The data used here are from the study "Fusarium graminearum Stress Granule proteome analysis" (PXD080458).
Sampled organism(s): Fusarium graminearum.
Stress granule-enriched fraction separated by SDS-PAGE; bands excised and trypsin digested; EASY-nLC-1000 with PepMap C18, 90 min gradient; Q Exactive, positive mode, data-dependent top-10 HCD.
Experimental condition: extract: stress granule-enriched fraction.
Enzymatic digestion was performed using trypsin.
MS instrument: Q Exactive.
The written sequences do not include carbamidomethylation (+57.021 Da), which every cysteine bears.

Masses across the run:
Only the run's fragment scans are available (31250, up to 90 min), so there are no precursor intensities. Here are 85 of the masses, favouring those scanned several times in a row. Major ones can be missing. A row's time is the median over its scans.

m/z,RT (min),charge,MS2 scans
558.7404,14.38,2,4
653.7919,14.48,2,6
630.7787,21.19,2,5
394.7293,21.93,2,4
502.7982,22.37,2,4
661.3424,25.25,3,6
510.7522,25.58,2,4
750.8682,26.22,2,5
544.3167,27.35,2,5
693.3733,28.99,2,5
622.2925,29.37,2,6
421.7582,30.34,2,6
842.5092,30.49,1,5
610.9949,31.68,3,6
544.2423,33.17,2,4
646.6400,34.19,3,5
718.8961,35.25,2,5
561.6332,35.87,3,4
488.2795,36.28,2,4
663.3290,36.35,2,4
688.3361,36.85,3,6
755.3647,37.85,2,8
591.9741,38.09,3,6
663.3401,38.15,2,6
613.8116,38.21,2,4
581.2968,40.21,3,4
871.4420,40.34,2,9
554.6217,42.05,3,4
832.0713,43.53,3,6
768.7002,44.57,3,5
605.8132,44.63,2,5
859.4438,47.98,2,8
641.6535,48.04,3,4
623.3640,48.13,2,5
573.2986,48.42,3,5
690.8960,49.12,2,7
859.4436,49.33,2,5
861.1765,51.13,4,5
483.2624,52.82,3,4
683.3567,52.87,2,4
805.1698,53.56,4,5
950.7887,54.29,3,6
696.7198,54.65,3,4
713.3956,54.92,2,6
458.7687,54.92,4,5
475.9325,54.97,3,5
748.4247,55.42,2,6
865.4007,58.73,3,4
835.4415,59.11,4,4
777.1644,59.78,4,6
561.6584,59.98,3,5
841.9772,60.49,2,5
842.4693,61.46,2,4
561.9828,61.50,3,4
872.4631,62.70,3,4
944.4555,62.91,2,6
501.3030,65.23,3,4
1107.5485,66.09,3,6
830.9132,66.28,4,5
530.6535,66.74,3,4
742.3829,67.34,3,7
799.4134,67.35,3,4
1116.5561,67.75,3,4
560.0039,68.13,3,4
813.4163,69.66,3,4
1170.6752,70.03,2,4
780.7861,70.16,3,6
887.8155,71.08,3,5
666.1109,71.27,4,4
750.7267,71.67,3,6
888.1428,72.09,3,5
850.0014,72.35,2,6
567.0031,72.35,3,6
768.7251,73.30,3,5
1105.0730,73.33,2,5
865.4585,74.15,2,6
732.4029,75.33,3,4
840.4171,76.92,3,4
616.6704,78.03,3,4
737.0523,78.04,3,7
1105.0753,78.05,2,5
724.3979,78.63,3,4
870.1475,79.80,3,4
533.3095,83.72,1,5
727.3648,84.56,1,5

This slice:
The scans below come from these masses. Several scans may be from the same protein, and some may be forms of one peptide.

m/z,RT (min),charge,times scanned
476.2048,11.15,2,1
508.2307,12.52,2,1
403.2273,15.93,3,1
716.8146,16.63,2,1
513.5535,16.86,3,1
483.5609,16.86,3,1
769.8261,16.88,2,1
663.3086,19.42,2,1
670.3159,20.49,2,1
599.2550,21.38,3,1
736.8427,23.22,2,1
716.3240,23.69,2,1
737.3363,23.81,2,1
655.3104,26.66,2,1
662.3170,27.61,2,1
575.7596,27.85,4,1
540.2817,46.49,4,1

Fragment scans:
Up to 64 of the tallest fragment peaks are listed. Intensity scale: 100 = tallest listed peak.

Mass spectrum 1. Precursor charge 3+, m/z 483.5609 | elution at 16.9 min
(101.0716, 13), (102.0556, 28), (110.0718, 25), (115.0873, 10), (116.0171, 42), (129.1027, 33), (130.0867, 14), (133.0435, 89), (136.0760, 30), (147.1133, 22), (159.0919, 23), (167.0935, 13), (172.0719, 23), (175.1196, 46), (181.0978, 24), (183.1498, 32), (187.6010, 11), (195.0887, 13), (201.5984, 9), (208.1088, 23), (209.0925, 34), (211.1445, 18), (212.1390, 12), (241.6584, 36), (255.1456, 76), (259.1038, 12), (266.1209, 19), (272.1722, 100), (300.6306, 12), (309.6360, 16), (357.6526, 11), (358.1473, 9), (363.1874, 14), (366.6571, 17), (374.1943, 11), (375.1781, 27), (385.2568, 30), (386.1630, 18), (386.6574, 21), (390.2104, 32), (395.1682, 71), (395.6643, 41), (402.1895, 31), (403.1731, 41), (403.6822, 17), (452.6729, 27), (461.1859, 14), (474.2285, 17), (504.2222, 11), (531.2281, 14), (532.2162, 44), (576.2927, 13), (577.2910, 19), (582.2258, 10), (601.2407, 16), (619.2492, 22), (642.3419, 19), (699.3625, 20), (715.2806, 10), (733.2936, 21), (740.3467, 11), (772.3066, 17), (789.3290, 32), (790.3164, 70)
Fragment assignments: 272.1722 is y2, 133.0435 is C(cam) immonium, 255.1456 is a3, 395.1682 is b8-H2O++, 790.3164 is b8-NH3, 175.1196 is y1, 532.2162 is b5-NH3, 403.1731 is b4-NH3, 395.6643 is b8-NH3++, 241.6584 is y4++, 209.0925 is b2-NH3, 183.1498 is internal PL-CO, 789.3290 is b8-H2O, 402.1895 is b4-H2O, 385.2568 is y3, 102.0556 is E immonium, 110.0718 is H immonium, 172.0719 is internal NG, 208.1088 is b2-H2O, 619.2492 is b6-NH3, 733.2936 is b7-NH3, 699.3625 is y6, 266.1209 is b5-H2O++, 642.3419 is y5, 211.1445 is internal PL, 366.6571 is b7-H2O++, 309.6360 is b6-H2O++, 531.2281 is b5-H2O, 195.0887 is internal GH, 167.0935 is internal GH-CO, 101.0716 is a1, 259.1038 is internal SNG, 201.5984 is b4-H2O++
Best candidate: QPGHESNGCPLPR
Confidence: high
Other candidates: none close
Protein: CCHC-type domain-containing protein (FUG_LOCUS477486, A0A4U9ET18, Gibberella zeae)

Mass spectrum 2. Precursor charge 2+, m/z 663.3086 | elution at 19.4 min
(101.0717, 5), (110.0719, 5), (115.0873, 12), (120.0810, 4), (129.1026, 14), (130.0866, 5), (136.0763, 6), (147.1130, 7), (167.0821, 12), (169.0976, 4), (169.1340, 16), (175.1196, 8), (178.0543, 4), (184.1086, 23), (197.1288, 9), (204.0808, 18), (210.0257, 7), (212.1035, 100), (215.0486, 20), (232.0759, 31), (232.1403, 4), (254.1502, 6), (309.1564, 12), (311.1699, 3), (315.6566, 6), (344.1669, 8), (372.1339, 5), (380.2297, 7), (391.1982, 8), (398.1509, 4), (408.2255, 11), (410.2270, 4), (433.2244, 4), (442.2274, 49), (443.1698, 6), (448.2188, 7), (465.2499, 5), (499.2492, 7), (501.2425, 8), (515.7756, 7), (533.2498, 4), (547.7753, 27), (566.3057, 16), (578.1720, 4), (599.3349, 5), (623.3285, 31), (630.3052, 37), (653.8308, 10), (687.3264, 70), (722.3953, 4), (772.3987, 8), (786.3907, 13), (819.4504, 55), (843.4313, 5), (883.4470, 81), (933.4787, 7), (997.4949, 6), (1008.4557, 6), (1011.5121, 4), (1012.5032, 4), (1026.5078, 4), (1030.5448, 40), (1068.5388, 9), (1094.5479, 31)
Fragment assignments: 212.1035 is internal PN, 883.4470 is y9, 687.3264 is y7, 819.4504 is y9-CH4SO, 442.2274 is y9++, 1030.5448 is y11-CH4SO, 630.3052 is y6, 1094.5479 is y11, 623.3285 is y7-CH4SO, 232.0759 is b2, 547.7753 is y11++, 184.1086 is internal PN-CO, 204.0808 is a2, 566.3057 is y6-CH4SO, 169.1340 is internal PV-CO, 786.3907 is y8, 309.1564 is internal PNP, 408.2255 is internal PNPV, 197.1288 is internal PV, 344.1669 is y7++, 175.1196 is y1, 515.7756 is y11-CH4SO++, 499.2492 is y10++, 315.6566 is y6++, 997.4949 is y10, 443.1698 is b4, 254.1502 is internal PVG, 372.1339 is internal CPN, 465.2499 is internal PNPVG, 533.2498 is y5, 722.3953 is y8-CH4SO, 410.2270 is y9-CH4SO++, 232.1403 is y2, 311.1699 is internal NPV
Best candidate: ACPNPVGPGPM(+15.99)GR
Confidence: high
Other candidates: none close
Protein: CCHC-type domain-containing protein (FUG_LOCUS477486, A0A4U9ET18, Gibberella zeae)

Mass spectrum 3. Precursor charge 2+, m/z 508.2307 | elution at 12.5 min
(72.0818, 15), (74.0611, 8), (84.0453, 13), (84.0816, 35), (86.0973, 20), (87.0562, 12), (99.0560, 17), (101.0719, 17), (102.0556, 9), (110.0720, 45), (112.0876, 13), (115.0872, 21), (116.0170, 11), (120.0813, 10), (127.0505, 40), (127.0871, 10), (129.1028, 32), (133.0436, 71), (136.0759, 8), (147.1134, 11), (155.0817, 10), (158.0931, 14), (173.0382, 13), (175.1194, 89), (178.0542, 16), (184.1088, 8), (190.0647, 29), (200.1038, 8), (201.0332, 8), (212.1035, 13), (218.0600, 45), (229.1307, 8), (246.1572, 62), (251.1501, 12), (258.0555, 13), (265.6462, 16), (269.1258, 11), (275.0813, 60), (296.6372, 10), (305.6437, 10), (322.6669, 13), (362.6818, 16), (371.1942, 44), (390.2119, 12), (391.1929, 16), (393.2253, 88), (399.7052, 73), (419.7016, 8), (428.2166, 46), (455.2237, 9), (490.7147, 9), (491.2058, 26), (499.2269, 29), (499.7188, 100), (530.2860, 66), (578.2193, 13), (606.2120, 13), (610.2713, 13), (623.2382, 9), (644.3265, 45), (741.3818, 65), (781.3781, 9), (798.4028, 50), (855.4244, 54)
Fragment assignments: 499.7188 is precursor-NH3++, 175.1194 is y1, 393.2253 is y3, 399.7052 is y7++, 133.0436 is a1, 530.2860 is y4, 741.3818 is y6, 246.1572 is y2, 275.0813 is b3, 855.4244 is y8, 798.4028 is y7, 428.2166 is y8++, 110.0720 is H immonium, 218.0600 is b2, 644.3265 is y5, 371.1942 is y6++, 190.0647 is a2, 499.2269 is precursor-H2O++, 362.6818 is y6-NH3++, 391.1929 is y7-NH3++, 265.6462 is y4++, 158.0931 is y1-NH3, 112.0876 is R-NH3 immonium, 212.1035 is internal PN, 606.2120 is b6-NH3, 322.6669 is y5++, 87.0562 is N immonium, 269.1258 is internal GPN, 127.0871 is internal GP-CO, 155.0817 is internal GP, 120.0813 is F immonium, 781.3781 is y7-NH3, 623.2382 is b6, 184.1088 is internal PN-CO, 229.1307 is y2-NH3, 419.7016 is y8-NH3++
Best candidate: CGGPNHFAR
Confidence: high
Other candidates: none close
Protein: CCHC-type domain-containing protein (FUG_LOCUS477486, A0A4U9ET18, Gibberella zeae)

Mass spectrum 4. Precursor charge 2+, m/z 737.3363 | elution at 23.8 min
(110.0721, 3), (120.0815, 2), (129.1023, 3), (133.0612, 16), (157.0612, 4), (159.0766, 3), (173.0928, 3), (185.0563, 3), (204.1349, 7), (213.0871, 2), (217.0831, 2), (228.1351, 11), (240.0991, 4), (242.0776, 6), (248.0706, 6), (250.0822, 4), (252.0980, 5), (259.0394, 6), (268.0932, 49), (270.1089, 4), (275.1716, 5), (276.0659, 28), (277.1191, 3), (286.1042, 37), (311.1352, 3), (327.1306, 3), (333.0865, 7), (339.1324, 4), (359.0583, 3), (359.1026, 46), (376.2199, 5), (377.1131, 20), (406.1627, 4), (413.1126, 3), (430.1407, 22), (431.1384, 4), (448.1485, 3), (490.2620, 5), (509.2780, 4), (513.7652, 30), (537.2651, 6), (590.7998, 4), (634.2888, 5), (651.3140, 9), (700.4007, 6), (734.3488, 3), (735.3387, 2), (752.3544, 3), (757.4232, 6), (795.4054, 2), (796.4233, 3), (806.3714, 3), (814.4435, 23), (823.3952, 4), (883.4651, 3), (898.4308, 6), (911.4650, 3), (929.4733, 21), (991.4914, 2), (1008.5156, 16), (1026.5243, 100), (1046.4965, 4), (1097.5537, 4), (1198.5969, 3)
Fragment assignments: 1026.5243 is y11, 359.1026 is b3-H2O, 513.7652 is y11++, 276.0659 is b2, 814.4435 is y9, 430.1407 is b4-H2O, 929.4733 is y10, 377.1131 is b3, 1008.5156 is y11-H2O, 228.1351 is internal LN, 204.1349 is y2, 700.4007 is y7, 757.4232 is y8, 248.0706 is a2, 537.2651 is internal PN(+0.98)GGPL, 490.2620 is y5, 376.2199 is y4, 275.1716 is y3, 590.7998 is y13-H2O++, 1097.5537 is y12, 270.1089 is internal PN(+0.98)G, 173.0928 is internal TA, 327.1306 is internal PN(+0.98)GG, 129.1023 is y1-H2O, 448.1485 is b4, 911.4650 is y10-H2O, 213.0871 is internal PN(+0.98)
Best candidate: DCTAPN(+0.98)GGPLNTAGK
Confidence: high
Other candidates: none close
Protein: CCHC-type domain-containing protein (FUG_LOCUS477486, A0A4U9ET18, Gibberella zeae)

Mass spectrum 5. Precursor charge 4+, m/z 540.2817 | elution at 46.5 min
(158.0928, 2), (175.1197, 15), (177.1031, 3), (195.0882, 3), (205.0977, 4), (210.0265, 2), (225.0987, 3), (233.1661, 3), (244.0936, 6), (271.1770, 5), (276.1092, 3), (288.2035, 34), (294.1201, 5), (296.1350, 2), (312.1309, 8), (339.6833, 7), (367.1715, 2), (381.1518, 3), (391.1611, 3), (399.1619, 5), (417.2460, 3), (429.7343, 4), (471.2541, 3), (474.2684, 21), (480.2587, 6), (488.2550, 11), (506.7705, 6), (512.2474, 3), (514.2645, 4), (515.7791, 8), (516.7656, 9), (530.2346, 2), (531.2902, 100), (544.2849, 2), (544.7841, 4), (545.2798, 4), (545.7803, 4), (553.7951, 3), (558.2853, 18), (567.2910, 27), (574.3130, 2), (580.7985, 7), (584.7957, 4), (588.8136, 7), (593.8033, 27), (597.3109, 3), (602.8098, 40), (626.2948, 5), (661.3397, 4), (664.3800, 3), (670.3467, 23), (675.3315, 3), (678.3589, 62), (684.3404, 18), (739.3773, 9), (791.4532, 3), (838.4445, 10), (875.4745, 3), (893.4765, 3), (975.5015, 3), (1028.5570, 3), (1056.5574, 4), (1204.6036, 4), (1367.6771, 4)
Fragment assignments: 531.2902 is y5, 678.3589 is y6, 602.8098 is b12++, 288.2035 is y2, 593.8033 is b12-H2O++, 567.2910 is b11++, 474.2684 is y4, 558.2853 is b11-H2O++, 684.3404 is b13++, 175.1197 is y1, 488.2550 is b9++, 838.4445 is b8, 516.7656 is b10++, 739.3773 is b7, 312.1309 is b3, 339.6833 is y6++, 244.0936 is internal GGE, 271.1770 is y2-NH3, 294.1201 is b3-H2O, 626.2948 is b6, 399.1619 is b4, 1204.6036 is b12, 205.0977 is internal FG, 514.2645 is y5-NH3, 1367.6771 is b13, 417.2460 is y3, 975.5015 is b9, 225.0987 is internal SH, 195.0882 is internal HG, 512.2474 is b5, 391.1611 is internal FGGE, 177.1031 is internal FG-CO, 675.3315 is b13-H2O++, 381.1518 is b4-H2O, 296.1350 is internal HGT, 158.0928 is y1-NH3, 367.1715 is internal HGTA
Best candidate: SSHSLNIVHGTAYIFGGEIR
Confidence: high
Other candidates: none close
Protein: Nitrile-specifier protein 5 (FUG_LOCUS35062, A0A2H3FW02, Gibberella zeae)

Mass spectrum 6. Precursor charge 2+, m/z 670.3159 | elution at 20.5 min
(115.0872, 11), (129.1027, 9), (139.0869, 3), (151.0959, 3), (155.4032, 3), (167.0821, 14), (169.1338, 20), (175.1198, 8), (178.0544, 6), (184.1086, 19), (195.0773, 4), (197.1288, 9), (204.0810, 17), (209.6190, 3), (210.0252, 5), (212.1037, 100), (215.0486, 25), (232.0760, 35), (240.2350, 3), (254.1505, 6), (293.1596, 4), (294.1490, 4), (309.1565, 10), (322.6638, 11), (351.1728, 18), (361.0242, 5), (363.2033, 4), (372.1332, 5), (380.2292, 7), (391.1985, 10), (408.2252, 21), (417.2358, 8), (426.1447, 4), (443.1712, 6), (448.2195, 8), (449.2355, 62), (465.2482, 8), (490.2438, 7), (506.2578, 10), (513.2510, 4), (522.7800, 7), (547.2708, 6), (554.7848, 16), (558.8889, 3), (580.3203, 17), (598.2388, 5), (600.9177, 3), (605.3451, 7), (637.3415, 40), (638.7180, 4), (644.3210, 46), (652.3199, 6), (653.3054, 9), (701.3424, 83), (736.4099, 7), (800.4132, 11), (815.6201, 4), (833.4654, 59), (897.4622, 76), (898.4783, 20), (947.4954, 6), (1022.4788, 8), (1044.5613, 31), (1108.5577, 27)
Against scan 2, the neutral mass is about 14.01 Da heavier. Shared peaks include scan 2's b2 and b4. Shifted by that mass, divided by the ion's charge: scan 2's y5 to 547.2708, y6 to 644.3210, y6++ to 322.6638, y7 to 701.3424, y7++ to 351.1728.
Fragment assignments: 212.1037 is internal PN, 701.3424 is y7, 897.4622 is y9, 449.2355 is y9++, 833.4654 is y9-CH4SO, 644.3210 is y6, 637.3415 is y7-CH4SO, 232.0760 is b2, 1044.5613 is y11-CH4SO, 1108.5577 is y11, 408.2252 is internal PNPV, 169.1338 is internal PV-CO, 184.1086 is internal PN-CO, 351.1728 is y7++, 204.0810 is a2, 580.3203 is y6-CH4SO, 554.7848 is y11++, 322.6638 is y6++, 800.4132 is y8, 309.1565 is internal PNP, 506.2578 is y10++, 197.1288 is internal PV, 465.2482 is internal PNPVG, 417.2358 is y9-CH4SO++, 736.4099 is y8-CH4SO, 490.2438 is y4, 547.2708 is y5, 254.1505 is internal PVG, 443.1712 is b4, 372.1332 is internal CPN, 426.1447 is b4-NH3
Best candidate: ACPNPVGPGPM(+15.99)GR(+14.02)
Confidence: low
Other candidates: none close
Protein: CCHC-type domain-containing protein (FUG_LOCUS477486, A0A4U9ET18, Gibberella zeae), if the peptide is right

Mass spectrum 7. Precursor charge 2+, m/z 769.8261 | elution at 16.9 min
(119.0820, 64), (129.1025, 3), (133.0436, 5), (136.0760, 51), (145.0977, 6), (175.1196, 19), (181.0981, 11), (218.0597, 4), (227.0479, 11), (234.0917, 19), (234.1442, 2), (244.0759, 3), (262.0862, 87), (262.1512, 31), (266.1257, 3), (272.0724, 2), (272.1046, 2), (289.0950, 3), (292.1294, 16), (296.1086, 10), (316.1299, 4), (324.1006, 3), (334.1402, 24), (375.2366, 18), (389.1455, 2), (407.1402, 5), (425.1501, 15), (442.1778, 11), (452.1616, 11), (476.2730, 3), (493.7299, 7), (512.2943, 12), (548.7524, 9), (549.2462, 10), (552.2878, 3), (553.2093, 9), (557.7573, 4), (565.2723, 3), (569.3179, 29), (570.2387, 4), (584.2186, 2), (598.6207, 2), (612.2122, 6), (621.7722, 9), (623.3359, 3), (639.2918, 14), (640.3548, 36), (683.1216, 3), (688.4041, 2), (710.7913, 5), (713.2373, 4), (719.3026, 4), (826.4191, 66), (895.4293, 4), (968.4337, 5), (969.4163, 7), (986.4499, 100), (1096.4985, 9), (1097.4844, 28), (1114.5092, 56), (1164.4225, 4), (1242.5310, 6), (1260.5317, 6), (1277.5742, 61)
Fragment assignments: 986.4499 is y9, 262.0862 is b2, 826.4191 is y8, 1277.5742 is y11, 1114.5092 is y10, 136.0760 is Y immonium, 640.3548 is y6, 262.1512 is y2, 569.3179 is y5, 1097.4844 is y10-NH3, 234.0917 is a2, 175.1196 is y1, 375.2366 is y3, 292.1294 is internal YQ, 425.1501 is b3, 639.2918 is y11++, 512.2943 is y4, 452.1616 is internal CYQ, 549.2462 is y10-NH3++, 296.1086 is internal CY-CO, 548.7524 is y10-H2O++, 553.2093 is b4, 1096.4985 is y10-H2O, 493.7299 is y9++, 969.4163 is y9-NH3, 710.7913 is y12-NH3++, 968.4337 is y9-H2O, 133.0436 is C(cam) immonium, 407.1402 is b3-H2O, 218.0597 is internal CG, 557.7573 is y10++, 1164.4225 is b10, 719.3026 is y12++, 713.2373 is b5, 552.2878 is y5-NH3, 266.1257 is internal AGH, 324.1006 is internal CY, 289.0950 is internal QC, 244.0759 is b2-H2O
Best candidate: TCYQCGEAGHISR
Confidence: high
Other candidates: none close
Protein: CCHC-type domain-containing protein (FUG_LOCUS477486, A0A4U9ET18, Gibberella zeae)

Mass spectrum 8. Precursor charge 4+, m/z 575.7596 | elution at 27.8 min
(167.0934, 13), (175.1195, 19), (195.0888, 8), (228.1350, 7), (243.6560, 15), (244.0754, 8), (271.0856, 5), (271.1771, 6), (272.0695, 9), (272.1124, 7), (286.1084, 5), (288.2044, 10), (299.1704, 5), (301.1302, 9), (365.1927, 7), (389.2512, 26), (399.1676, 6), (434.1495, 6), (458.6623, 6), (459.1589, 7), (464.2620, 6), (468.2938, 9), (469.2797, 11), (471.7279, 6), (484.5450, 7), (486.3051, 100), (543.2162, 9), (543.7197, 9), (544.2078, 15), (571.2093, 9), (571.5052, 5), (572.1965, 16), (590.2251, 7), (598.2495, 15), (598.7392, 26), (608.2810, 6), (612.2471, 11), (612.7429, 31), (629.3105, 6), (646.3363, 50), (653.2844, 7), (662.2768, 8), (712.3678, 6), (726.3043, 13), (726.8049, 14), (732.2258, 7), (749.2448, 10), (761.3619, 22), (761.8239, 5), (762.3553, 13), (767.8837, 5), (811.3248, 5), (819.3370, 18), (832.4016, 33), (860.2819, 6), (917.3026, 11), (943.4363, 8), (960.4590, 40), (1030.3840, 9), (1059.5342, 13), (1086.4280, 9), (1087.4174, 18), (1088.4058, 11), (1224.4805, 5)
Fragment assignments: 486.3051 is y4, 646.3363 is y5, 960.4590 is y8, 832.4016 is y7, 612.7429 is b10-NH3++, 389.2512 is y3, 761.3619 is y6, 175.1195 is y1, 819.3370 is b14-NH3++, 1087.4174 is b9-NH3, 572.1965 is b4-NH3, 243.6560 is y4++, 544.2078 is b9-NH3++, 726.8049 is b12-NH3++ 13C, 726.3043 is b12-NH3++, 167.0934 is internal GH-CO, 1059.5342 is y9, 469.2797 is y4-NH3, 917.3026 is b7-NH3, 612.2471 is b10-H2O++, 288.2044 is y2, 749.2448 is b5, 571.2093 is b4-H2O, 301.1302 is internal YH, 272.0695 is b2-NH3, 543.7197 is b9-H2O++, 1030.3840 is b8-NH3, 1086.4280 is b9-H2O, 468.2938 is y4-H2O, 662.2768 is b11-NH3++, 943.4363 is y8-NH3, 195.0888 is internal GH, 459.1589 is b7-NH3++, 228.1350 is internal VQ, 732.2258 is b5-NH3, 365.1927 is internal HVQ, 712.3678 is y13++, 458.6623 is b7-H2O++, 434.1495 is b3-H2O, 629.3105 is y5-NH3, 860.2819 is b6-NH3, 471.7279 is y8-H2O++, 271.1771 is y2-NH3, 767.8837 is y14-NH3++, 286.1084 is b4-H2O++, 571.5052 is precursor-NH3++++, 299.1704 is internal QGL, 761.8239 is b13-NH3++, 1224.4805 is b10-NH3, 271.0856 is b2-H2O
Best candidate: QCYHCQGLGHVQADCPTLR
Confidence: high
Other candidates: none close
Protein: CCHC-type domain-containing protein (FUG_LOCUS477486, A0A4U9ET18, Gibberella zeae)

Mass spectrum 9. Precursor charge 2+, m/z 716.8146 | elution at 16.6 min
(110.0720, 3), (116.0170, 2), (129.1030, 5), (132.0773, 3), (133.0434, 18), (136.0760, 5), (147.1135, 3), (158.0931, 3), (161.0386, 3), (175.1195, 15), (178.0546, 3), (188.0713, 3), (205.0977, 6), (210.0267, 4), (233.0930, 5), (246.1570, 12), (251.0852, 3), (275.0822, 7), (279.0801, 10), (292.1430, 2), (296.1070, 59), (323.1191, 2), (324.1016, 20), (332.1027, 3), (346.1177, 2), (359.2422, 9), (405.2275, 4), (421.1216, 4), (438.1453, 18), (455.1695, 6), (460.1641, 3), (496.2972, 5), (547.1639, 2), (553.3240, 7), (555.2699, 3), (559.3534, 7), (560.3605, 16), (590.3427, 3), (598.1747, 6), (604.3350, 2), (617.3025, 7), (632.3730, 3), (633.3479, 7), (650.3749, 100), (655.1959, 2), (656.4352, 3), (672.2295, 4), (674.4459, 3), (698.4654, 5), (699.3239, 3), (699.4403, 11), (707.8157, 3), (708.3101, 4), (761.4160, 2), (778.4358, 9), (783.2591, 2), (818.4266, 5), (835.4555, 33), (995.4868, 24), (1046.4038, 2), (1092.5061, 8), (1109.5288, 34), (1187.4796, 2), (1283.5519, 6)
Fragment assignments: 650.3749 is y6, 296.1070 is a2, 1109.5288 is y10, 835.4555 is y8, 995.4868 is y9, 324.1016 is b2, 133.0434 is a1, 438.1453 is b3, 175.1195 is y1, 246.1570 is y2, 359.2422 is y3, 778.4358 is y7, 1092.5061 is y10-NH3, 553.3240 is y5, 633.3479 is y6-NH3, 275.0822 is internal NC, 598.1747 is b4, 496.2972 is y4, 136.0760 is Y immonium, 818.4266 is y8-NH3, 708.3101 is precursor-NH3++, 421.1216 is b3-NH3, 405.2275 is internal PGHL, 460.1641 is internal NCGQ, 110.0720 is H immonium, 332.1027 is internal NCG, 707.8157 is precursor-H2O++, 555.2699 is y10++, 158.0931 is y1-NH3, 783.2591 is b6, 655.1959 is b5, 1187.4796 is b10, 761.4160 is y7-NH3, 346.1177 is internal CGQ, 292.1430 is internal PGH
Best candidate: CYNCGQPGHLAR
Confidence: high
Other candidates: none close
Protein: CCHC-type domain-containing protein (FUG_LOCUS477486, A0A4U9ET18, Gibberella zeae)

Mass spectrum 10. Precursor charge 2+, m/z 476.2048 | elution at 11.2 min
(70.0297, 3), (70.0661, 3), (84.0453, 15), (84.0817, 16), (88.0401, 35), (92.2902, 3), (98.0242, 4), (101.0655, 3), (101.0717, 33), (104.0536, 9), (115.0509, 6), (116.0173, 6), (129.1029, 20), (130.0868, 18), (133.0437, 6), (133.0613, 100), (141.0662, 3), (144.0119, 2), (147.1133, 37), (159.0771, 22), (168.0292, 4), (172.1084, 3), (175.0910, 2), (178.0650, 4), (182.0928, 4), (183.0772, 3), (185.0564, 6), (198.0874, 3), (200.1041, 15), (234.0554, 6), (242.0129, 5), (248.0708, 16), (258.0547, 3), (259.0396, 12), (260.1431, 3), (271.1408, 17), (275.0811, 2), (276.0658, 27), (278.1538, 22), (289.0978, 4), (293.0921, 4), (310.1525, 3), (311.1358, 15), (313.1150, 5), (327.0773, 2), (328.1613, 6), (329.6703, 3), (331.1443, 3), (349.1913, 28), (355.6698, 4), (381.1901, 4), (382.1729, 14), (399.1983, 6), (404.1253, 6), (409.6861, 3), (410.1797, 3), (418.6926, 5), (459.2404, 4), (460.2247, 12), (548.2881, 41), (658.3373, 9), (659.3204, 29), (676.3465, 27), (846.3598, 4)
Fragment assignments: 548.2881 is y5, 147.1133 is y1, 88.0401 is a1, 101.0717 is Q immonium, 659.3204 is y6-NH3, 349.1913 is y3, 276.0658 is b2, 676.3465 is y6, 278.1538 is y2, 129.1029 is y1-H2O, 130.0868 is y1-NH3, 271.1408 is internal AQA, 248.0708 is a2, 84.0817 is K-NH3 immonium, 84.0453 is Q-NH3 immonium, 200.1041 is internal QA, 460.2247 is y4-NH3, 104.0536 is M immonium, 404.1253 is b3, 133.0437 is C(cam) immonium, 328.1613 is internal QAQ, 399.1983 is internal QAQA, 418.6926 is y7++, 459.2404 is y4-H2O, 289.0978 is internal CQ, 260.1431 is y2-H2O, 410.1797 is y7-NH3++, 172.1084 is internal QA-CO, 258.0547 is b2-H2O, 331.1443 is internal QAM
Best candidate: DCQAQAMK
Confidence: high
Other candidates: none close
Protein: CCHC-type domain-containing protein (FUG_LOCUS477486, A0A4U9ET18, Gibberella zeae)

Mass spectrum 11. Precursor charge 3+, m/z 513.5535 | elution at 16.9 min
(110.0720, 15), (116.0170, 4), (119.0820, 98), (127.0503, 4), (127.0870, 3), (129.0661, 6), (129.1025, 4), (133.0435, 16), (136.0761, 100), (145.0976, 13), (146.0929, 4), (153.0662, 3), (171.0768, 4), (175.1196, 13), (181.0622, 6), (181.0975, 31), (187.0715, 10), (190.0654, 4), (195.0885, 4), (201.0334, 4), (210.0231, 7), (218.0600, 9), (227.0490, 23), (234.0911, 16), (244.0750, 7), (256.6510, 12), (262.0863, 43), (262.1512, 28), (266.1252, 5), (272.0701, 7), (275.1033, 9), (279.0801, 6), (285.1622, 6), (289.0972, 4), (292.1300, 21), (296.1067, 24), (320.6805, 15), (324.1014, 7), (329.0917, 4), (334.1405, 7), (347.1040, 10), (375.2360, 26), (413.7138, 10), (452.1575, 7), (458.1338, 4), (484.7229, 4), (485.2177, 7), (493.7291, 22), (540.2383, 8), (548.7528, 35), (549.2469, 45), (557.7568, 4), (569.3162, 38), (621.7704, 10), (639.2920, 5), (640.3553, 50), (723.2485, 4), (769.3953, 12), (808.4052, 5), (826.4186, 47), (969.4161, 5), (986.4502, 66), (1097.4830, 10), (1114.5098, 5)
Same neutral mass as scan 7, at another charge and at about the same time. The peaks in common include that scan's y5, y6, y8, y9, y9++, y10, y10++ and y11++.
Fragment assignments: 136.0761 is Y immonium, 986.4502 is y9, 640.3553 is y6, 826.4186 is y8, 549.2469 is y10-NH3++, 262.0863 is b2, 569.3162 is y5, 548.7528 is y10-H2O++, 262.1512 is y2, 375.2360 is y3, 296.1067 is internal CY-CO, 493.7291 is y9++, 292.1300 is internal YQ, 133.0435 is C(cam) immonium, 234.0911 is a2, 320.6805 is y6++, 110.0720 is H immonium, 175.1196 is y1, 769.3953 is y7, 256.6510 is y4++, 413.7138 is y8++, 1097.4830 is y10-NH3, 347.1040 is internal CGE, 187.0715 is internal GE, 218.0600 is internal CG, 324.1014 is internal CY, 452.1575 is internal CYQ, 244.0750 is b2-H2O, 485.2177 is y9-NH3++, 129.0661 is internal AG, 285.1622 is y5++, 639.2920 is y11++, 1114.5098 is y10, 808.4052 is y8-H2O, 969.4161 is y9-NH3, 266.1252 is internal AGH, 329.0917 is internal CGE-H2O, 484.7229 is y9-H2O++, 557.7568 is y10++, 195.0885 is internal GH, 289.0972 is internal QC, 190.0654 is internal CG-CO
Best candidate: TCYQCGEAGHISR
Confidence: high
Other candidates: none close
Protein: CCHC-type domain-containing protein (FUG_LOCUS477486, A0A4U9ET18, Gibberella zeae)

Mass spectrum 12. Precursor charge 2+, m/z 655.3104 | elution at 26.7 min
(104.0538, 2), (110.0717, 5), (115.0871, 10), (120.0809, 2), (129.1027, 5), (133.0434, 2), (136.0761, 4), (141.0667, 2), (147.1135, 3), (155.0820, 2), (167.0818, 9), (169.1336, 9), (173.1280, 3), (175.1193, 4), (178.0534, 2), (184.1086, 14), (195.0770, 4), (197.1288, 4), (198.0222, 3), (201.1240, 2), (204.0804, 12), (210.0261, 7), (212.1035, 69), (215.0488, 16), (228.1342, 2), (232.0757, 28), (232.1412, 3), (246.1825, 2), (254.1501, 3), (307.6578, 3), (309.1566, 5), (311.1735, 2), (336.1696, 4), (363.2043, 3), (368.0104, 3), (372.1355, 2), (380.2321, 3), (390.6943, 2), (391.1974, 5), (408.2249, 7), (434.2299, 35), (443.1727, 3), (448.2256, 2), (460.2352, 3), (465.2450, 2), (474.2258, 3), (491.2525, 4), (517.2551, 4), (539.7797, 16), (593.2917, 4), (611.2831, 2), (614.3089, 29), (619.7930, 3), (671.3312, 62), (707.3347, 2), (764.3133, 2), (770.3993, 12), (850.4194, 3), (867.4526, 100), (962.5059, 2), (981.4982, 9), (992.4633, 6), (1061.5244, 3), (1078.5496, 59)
Against scan 2, this peptide measures about 16.00 Da lighter. Shared peaks include scan 2's b2, b4, y1 and y2. Moved by the same mass, divided by the ion's charge: that scan's y5 to 517.2551, y6 to 614.3089, y6++ to 307.6578, y7 to 671.3312, y7++ to 336.1696.
Fragment assignments: 867.4526 is y9, 212.1035 is internal PN, 671.3312 is y7, 1078.5496 is y11, 434.2299 is y9++, 614.3089 is y6, 232.0757 is b2, 539.7797 is y11++, 184.1086 is internal PN-CO, 204.0804 is a2, 770.3993 is y8, 981.4982 is y10, 169.1336 is internal PV-CO, 408.2249 is internal PNPV, 309.1566 is internal PNP, 197.1288 is internal PV, 491.2525 is y10++, 336.1696 is y7++, 517.2551 is y5, 175.1193 is y1, 850.4194 is y9-NH3, 307.6578 is y6++, 254.1501 is internal PVG, 619.7930 is y12++, 1061.5244 is y11-NH3, 460.2352 is y4, 443.1727 is b4, 232.1412 is y2, 311.1735 is internal NPV, 372.1355 is internal CPN, 104.0538 is M immonium, 611.2831 is y12-NH3++, 155.0820 is internal GP, 465.2450 is internal PNPVG, 133.0434 is C(cam) immonium
Best candidate: ACPNPVGPGPMGR
Confidence: high
Other candidates: none close
Protein: CCHC-type domain-containing protein (FUG_LOCUS477486, A0A4U9ET18, Gibberella zeae)

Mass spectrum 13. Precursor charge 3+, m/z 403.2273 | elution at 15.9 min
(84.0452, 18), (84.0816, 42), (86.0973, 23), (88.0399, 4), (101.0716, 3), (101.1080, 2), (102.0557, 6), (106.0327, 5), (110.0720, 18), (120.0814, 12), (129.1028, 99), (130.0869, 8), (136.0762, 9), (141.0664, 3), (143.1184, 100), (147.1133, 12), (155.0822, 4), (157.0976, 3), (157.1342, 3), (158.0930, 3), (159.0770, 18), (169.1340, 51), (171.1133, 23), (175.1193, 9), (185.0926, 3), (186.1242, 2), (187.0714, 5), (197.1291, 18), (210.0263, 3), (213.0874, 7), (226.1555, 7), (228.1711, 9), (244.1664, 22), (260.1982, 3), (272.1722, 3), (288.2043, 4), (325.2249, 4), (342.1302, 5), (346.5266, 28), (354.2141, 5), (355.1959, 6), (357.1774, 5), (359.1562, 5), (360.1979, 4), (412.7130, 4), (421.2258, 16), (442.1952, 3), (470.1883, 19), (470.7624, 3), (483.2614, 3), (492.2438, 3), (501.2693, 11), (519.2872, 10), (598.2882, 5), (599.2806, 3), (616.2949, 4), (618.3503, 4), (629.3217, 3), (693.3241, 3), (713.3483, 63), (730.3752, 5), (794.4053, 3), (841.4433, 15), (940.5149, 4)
Fragment assignments: 143.1184 is a2, 129.1028 is y1-H2O, 713.3483 is y6, 84.0816 is K-NH3 immonium, 346.5266 is y9+++, 171.1133 is b2, 244.1664 is y2, 470.1883 is internal PDEQ, 84.0452 is E-H2O immonium, 421.2258 is y7++, 841.4433 is y7, 147.1133 is y1, 501.2693 is y4, 519.2872 is y9++, 130.0869 is y1-NH3, 226.1555 is y2-H2O, 355.1959 is y3-NH3, 102.0557 is E immonium, 357.1774 is y6++, 598.2882 is y5-H2O, 342.1302 is internal PDE, 354.2141 is y3-H2O, 940.5149 is y8, 88.0399 is D immonium, 412.7130 is y7-NH3++, 616.2949 is y5, 325.2249 is internal PVK, 101.0716 is Q immonium, 483.2614 is y4-H2O, 470.7624 is y8++, 101.1080 is K immonium
Best candidate: AVPVKPDEQPK
Confidence: high
Other candidates: none close
Protein: Nitrile-specifier protein 5 (FUG_LOCUS35062, A0A2H3FW02, Gibberella zeae)

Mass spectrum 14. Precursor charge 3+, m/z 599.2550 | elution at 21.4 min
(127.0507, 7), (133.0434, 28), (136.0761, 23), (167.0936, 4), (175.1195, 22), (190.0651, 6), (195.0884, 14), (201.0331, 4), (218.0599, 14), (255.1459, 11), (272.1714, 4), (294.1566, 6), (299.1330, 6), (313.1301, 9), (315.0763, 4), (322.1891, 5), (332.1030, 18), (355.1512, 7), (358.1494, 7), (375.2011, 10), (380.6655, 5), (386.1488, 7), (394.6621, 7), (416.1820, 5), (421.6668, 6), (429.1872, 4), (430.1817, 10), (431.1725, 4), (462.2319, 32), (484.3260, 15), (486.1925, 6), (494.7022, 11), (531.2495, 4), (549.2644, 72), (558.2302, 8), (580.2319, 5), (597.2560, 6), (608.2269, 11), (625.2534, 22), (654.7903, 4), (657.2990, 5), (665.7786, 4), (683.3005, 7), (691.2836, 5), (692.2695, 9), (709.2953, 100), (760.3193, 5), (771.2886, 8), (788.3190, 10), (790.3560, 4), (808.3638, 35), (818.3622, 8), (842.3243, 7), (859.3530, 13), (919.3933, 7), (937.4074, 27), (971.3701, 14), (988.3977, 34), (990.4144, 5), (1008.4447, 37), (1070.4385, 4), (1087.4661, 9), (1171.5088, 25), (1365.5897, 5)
Fragment assignments: 709.2953 is y6, 549.2644 is y5, 1008.4447 is y9, 808.3638 is y7, 988.3977 is b9, 462.2319 is y4, 133.0434 is a1, 937.4074 is y8, 1171.5088 is y10, 136.0761 is Y immonium, 625.2534 is b6, 175.1195 is y1, 332.1030 is b3, 971.3701 is b9-NH3, 195.0884 is internal GH, 218.0599 is b2, 859.3530 is b8, 494.7022 is b9++, 608.2269 is b6-NH3, 788.3190 is b7, 375.2011 is y3, 430.1817 is b8++, 1087.4661 is b10, 692.2695 is y6-NH3, 313.1301 is b6++, 771.2886 is b7-NH3, 818.3622 is y15++, 394.6621 is b7++, 355.1512 is y6++, 358.1494 is internal GHY, 683.3005 is y12++, 842.3243 is b8-NH3, 386.1488 is b7-NH3++, 919.3933 is y8-H2O, 597.2560 is a6, 294.1566 is internal VGH, 421.6668 is b8-NH3++, 486.1925 is b9-NH3++, 190.0651 is a2, 691.2836 is y6-H2O, 760.3193 is a7, 1365.5897 is y12, 654.7903 is y11++, 431.1725 is b4, 315.0763 is b3-NH3, 429.1872 is internal GHYA, 1070.4385 is b10-NH3, 790.3560 is y7-H2O, 531.2495 is y5-H2O, 167.0936 is internal GH-CO
Best candidate: CGNVGHYAEVCSSAER
Confidence: high
Other candidates: none close
Protein: CCHC-type domain-containing protein (FUG_LOCUS477486, A0A4U9ET18, Gibberella zeae)

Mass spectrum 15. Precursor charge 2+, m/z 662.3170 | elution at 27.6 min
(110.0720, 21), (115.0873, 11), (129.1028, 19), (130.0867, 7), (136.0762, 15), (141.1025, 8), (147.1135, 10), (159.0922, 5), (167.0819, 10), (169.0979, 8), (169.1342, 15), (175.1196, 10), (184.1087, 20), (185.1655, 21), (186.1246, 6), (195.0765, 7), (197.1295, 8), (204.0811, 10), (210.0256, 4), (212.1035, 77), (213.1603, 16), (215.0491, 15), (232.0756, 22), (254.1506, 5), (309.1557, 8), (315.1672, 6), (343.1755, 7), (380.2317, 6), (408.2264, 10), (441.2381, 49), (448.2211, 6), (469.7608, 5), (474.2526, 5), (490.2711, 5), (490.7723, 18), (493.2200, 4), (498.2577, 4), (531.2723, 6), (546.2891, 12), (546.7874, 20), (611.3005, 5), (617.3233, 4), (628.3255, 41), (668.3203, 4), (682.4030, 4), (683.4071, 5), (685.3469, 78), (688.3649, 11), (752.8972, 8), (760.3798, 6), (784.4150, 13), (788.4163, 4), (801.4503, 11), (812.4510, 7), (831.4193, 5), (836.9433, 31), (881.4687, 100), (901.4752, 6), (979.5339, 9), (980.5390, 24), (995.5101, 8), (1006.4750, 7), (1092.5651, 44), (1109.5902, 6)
Fragment assignments: 881.4687 is y9, 685.3469 is y7, 212.1035 is internal PN, 441.2381 is y9++, 1092.5651 is y11, 628.3255 is y6, 232.0756 is b2, 546.7874 is y11++, 184.1087 is internal PN-CO, 169.1342 is internal PV-CO, 784.4150 is y8, 204.0811 is a2, 408.2264 is internal PNPV, 995.5101 is y10, 197.1295 is internal PV, 309.1557 is internal PNP, 343.1755 is y7++, 531.2723 is y5, 254.1506 is internal PVG, 611.3005 is y6-NH3, 474.2526 is y4, 668.3203 is y7-NH3, 498.2577 is y10++
Best candidate: ACPNPVGPGPMGR(+14.02)
Confidence: low
Other candidates: none close
Protein: CCHC-type domain-containing protein (FUG_LOCUS477486, A0A4U9ET18, Gibberella zeae), if the peptide is right

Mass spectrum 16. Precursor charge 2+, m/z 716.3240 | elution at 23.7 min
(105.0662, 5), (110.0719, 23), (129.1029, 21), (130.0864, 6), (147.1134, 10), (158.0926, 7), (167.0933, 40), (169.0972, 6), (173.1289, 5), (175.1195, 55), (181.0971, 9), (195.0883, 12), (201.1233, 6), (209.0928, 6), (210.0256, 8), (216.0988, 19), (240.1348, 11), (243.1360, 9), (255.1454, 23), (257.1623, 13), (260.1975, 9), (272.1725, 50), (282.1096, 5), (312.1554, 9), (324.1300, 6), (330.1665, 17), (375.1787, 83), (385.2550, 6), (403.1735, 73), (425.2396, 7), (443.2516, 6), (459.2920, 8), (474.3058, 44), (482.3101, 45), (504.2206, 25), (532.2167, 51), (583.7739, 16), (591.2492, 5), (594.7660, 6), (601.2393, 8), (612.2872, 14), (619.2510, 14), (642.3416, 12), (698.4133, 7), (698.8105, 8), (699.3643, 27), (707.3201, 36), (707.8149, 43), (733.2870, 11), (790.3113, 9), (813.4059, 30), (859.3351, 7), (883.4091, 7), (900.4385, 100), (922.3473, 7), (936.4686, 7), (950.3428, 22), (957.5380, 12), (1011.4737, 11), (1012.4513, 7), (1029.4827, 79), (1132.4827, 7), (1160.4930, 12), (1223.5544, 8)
Compared with scan 1, this peptide measures about 17.03 Da lighter. Recurring here: that scan's y1, y2, y3, y5 and y6.
Fragment assignments: 900.4385 is y8, 375.1787 is a4, 1029.4827 is y9, 403.1735 is b4, 175.1195 is y1, 532.2167 is b5, 272.1725 is y2, 482.3101 is y4, 707.8149 is precursor-NH3++, 167.0933 is internal GH-CO, 707.3201 is precursor-H2O++, 813.4059 is y7, 699.3643 is y6, 504.2206 is a5, 110.0719 is H immonium, 255.1454 is y2-NH3, 950.3428 is b9, 583.7739 is y10++, 619.2510 is b6, 612.2872 is y11++, 1160.4930 is b11, 195.0883 is internal GH, 642.3416 is y5, 1011.4737 is y9-H2O, 733.2870 is b7, 181.0971 is a2, 790.3113 is b8, 1223.5544 is y11, 601.2393 is b6-H2O, 1012.4513 is y9-NH3, 1132.4827 is a11, 922.3473 is a9, 158.0926 is y1-NH3, 883.4091 is y8-NH3, 324.1300 is internal GHE, 209.0928 is b2, 385.2550 is y3
Best candidate: (-17.03)-QPGHESNGCPLPR
Confidence: high
Other candidates: none close
Protein: CCHC-type domain-containing protein (FUG_LOCUS477486, A0A4U9ET18, Gibberella zeae)

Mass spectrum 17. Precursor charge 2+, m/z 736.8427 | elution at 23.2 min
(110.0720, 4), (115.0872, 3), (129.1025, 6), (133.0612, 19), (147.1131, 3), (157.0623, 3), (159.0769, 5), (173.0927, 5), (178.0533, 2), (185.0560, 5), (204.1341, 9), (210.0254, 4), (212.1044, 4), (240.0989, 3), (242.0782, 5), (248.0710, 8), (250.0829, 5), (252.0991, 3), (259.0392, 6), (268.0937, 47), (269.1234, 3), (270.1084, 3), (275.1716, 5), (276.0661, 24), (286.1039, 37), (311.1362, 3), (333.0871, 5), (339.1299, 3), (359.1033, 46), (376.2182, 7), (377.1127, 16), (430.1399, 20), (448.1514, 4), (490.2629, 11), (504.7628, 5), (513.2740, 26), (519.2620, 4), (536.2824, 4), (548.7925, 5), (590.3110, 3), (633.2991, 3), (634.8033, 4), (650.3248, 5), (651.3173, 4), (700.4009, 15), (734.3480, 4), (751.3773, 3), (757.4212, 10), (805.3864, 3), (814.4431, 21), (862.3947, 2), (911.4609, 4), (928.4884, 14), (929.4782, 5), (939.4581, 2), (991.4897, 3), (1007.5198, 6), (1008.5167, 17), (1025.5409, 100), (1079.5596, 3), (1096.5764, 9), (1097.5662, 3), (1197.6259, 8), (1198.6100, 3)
Compared with scan 4, the neutral mass is about 0.99 Da lighter. Recurring here: scan 4's b4, y2, y3, y4, y5, y7, y8 and y9. Shifted by that mass, divided by the ion's charge: scan 4's y10 to 928.4884, y11 to 1025.5409, y11++ to 513.2740, y12 to 1096.5764.
Fragment assignments: 1025.5409 is y11, 359.1033 is b3-H2O, 513.2740 is y11++, 276.0661 is b2, 814.4431 is y9, 430.1399 is b4-H2O, 1008.5167 is y11-NH3, 377.1127 is b3, 700.4009 is y7, 928.4884 is y10, 490.2629 is y5, 757.4212 is y8, 1096.5764 is y12, 204.1341 is y2, 248.0710 is a2, 1197.6259 is y13, 376.2182 is y4, 1007.5198 is y11-H2O, 129.1025 is y1-H2O, 275.1716 is y3, 504.7628 is y11-NH3++, 548.7925 is y12++, 173.0927 is internal TA, 536.2824 is internal PNGGPL, 212.1044 is internal PN, 448.1514 is b4, 911.4609 is y10-NH3, 590.3110 is y13-H2O++, 269.1234 is internal PNG, 147.1131 is y1, 1079.5596 is y12-NH3
Best candidate: DCTAPNGGPLNTAGK
Confidence: high
Other candidates: none close
Protein: CCHC-type domain-containing protein (FUG_LOCUS477486, A0A4U9ET18, Gibberella zeae)

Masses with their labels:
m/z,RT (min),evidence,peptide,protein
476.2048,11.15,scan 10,DCQAQAMK,CCHC-type domain-containing protein (A0A4U9ET18)
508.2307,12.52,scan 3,CGGPNHFAR,CCHC-type domain-containing protein (A0A4U9ET18)
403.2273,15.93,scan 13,AVPVKPDEQPK,Nitrile-specifier protein 5 (A0A2H3FW02)
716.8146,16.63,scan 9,CYNCGQPGHLAR,CCHC-type domain-containing protein (A0A4U9ET18)
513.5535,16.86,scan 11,TCYQCGEAGHISR,CCHC-type domain-containing protein (A0A4U9ET18)
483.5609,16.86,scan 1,QPGHESNGCPLPR,CCHC-type domain-containing protein (A0A4U9ET18)
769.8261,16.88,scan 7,TCYQCGEAGHISR,CCHC-type domain-containing protein (A0A4U9ET18)
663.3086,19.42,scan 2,ACPNPVGPGPM(+15.99)GR,CCHC-type domain-containing protein (A0A4U9ET18)
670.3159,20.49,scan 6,ACPNPVGPGPM(+15.99)GR(+14.02) (uncertain),"CCHC-type domain-containing protein (A0A4U9ET18), if the peptide is right"
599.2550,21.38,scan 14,CGNVGHYAEVCSSAER,CCHC-type domain-containing protein (A0A4U9ET18)
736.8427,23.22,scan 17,DCTAPNGGPLNTAGK,CCHC-type domain-containing protein (A0A4U9ET18)
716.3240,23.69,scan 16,(-17.03)-QPGHESNGCPLPR,CCHC-type domain-containing protein (A0A4U9ET18)
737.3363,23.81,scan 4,DCTAPN(+0.98)GGPLNTAGK,CCHC-type domain-containing protein (A0A4U9ET18)
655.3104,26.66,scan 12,ACPNPVGPGPMGR,CCHC-type domain-containing protein (A0A4U9ET18)
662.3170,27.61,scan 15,ACPNPVGPGPMGR(+14.02) (only a guess),"CCHC-type domain-containing protein (A0A4U9ET18), if the peptide is right"
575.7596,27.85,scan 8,QCYHCQGLGHVQADCPTLR,CCHC-type domain-containing protein (A0A4U9ET18)
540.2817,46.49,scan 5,SSHSLNIVHGTAYIFGGEIR,Nitrile-specifier protein 5 (A0A2H3FW02)

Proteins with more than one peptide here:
- Scans 1, 2, 3, 4, 7, 8, 9, 10, 11, 12, 14, 16 and 17: 9 peptides of CCHC-type domain-containing protein (FUG_LOCUS477486, A0A4U9ET18, Gibberella zeae). These scans cover residues 12-27, 34-46, 52-70, 80-104, 134-150 and 163-190 of its 236 residues. Scans 6 and 15 may belong here too.
- Scans 5 and 13: 2 peptides of Nitrile-specifier protein 5 (FUG_LOCUS35062, A0A2H3FW02, Gibberella zeae). These scans cover residues 58-77 and 105-115 of its 574 residues.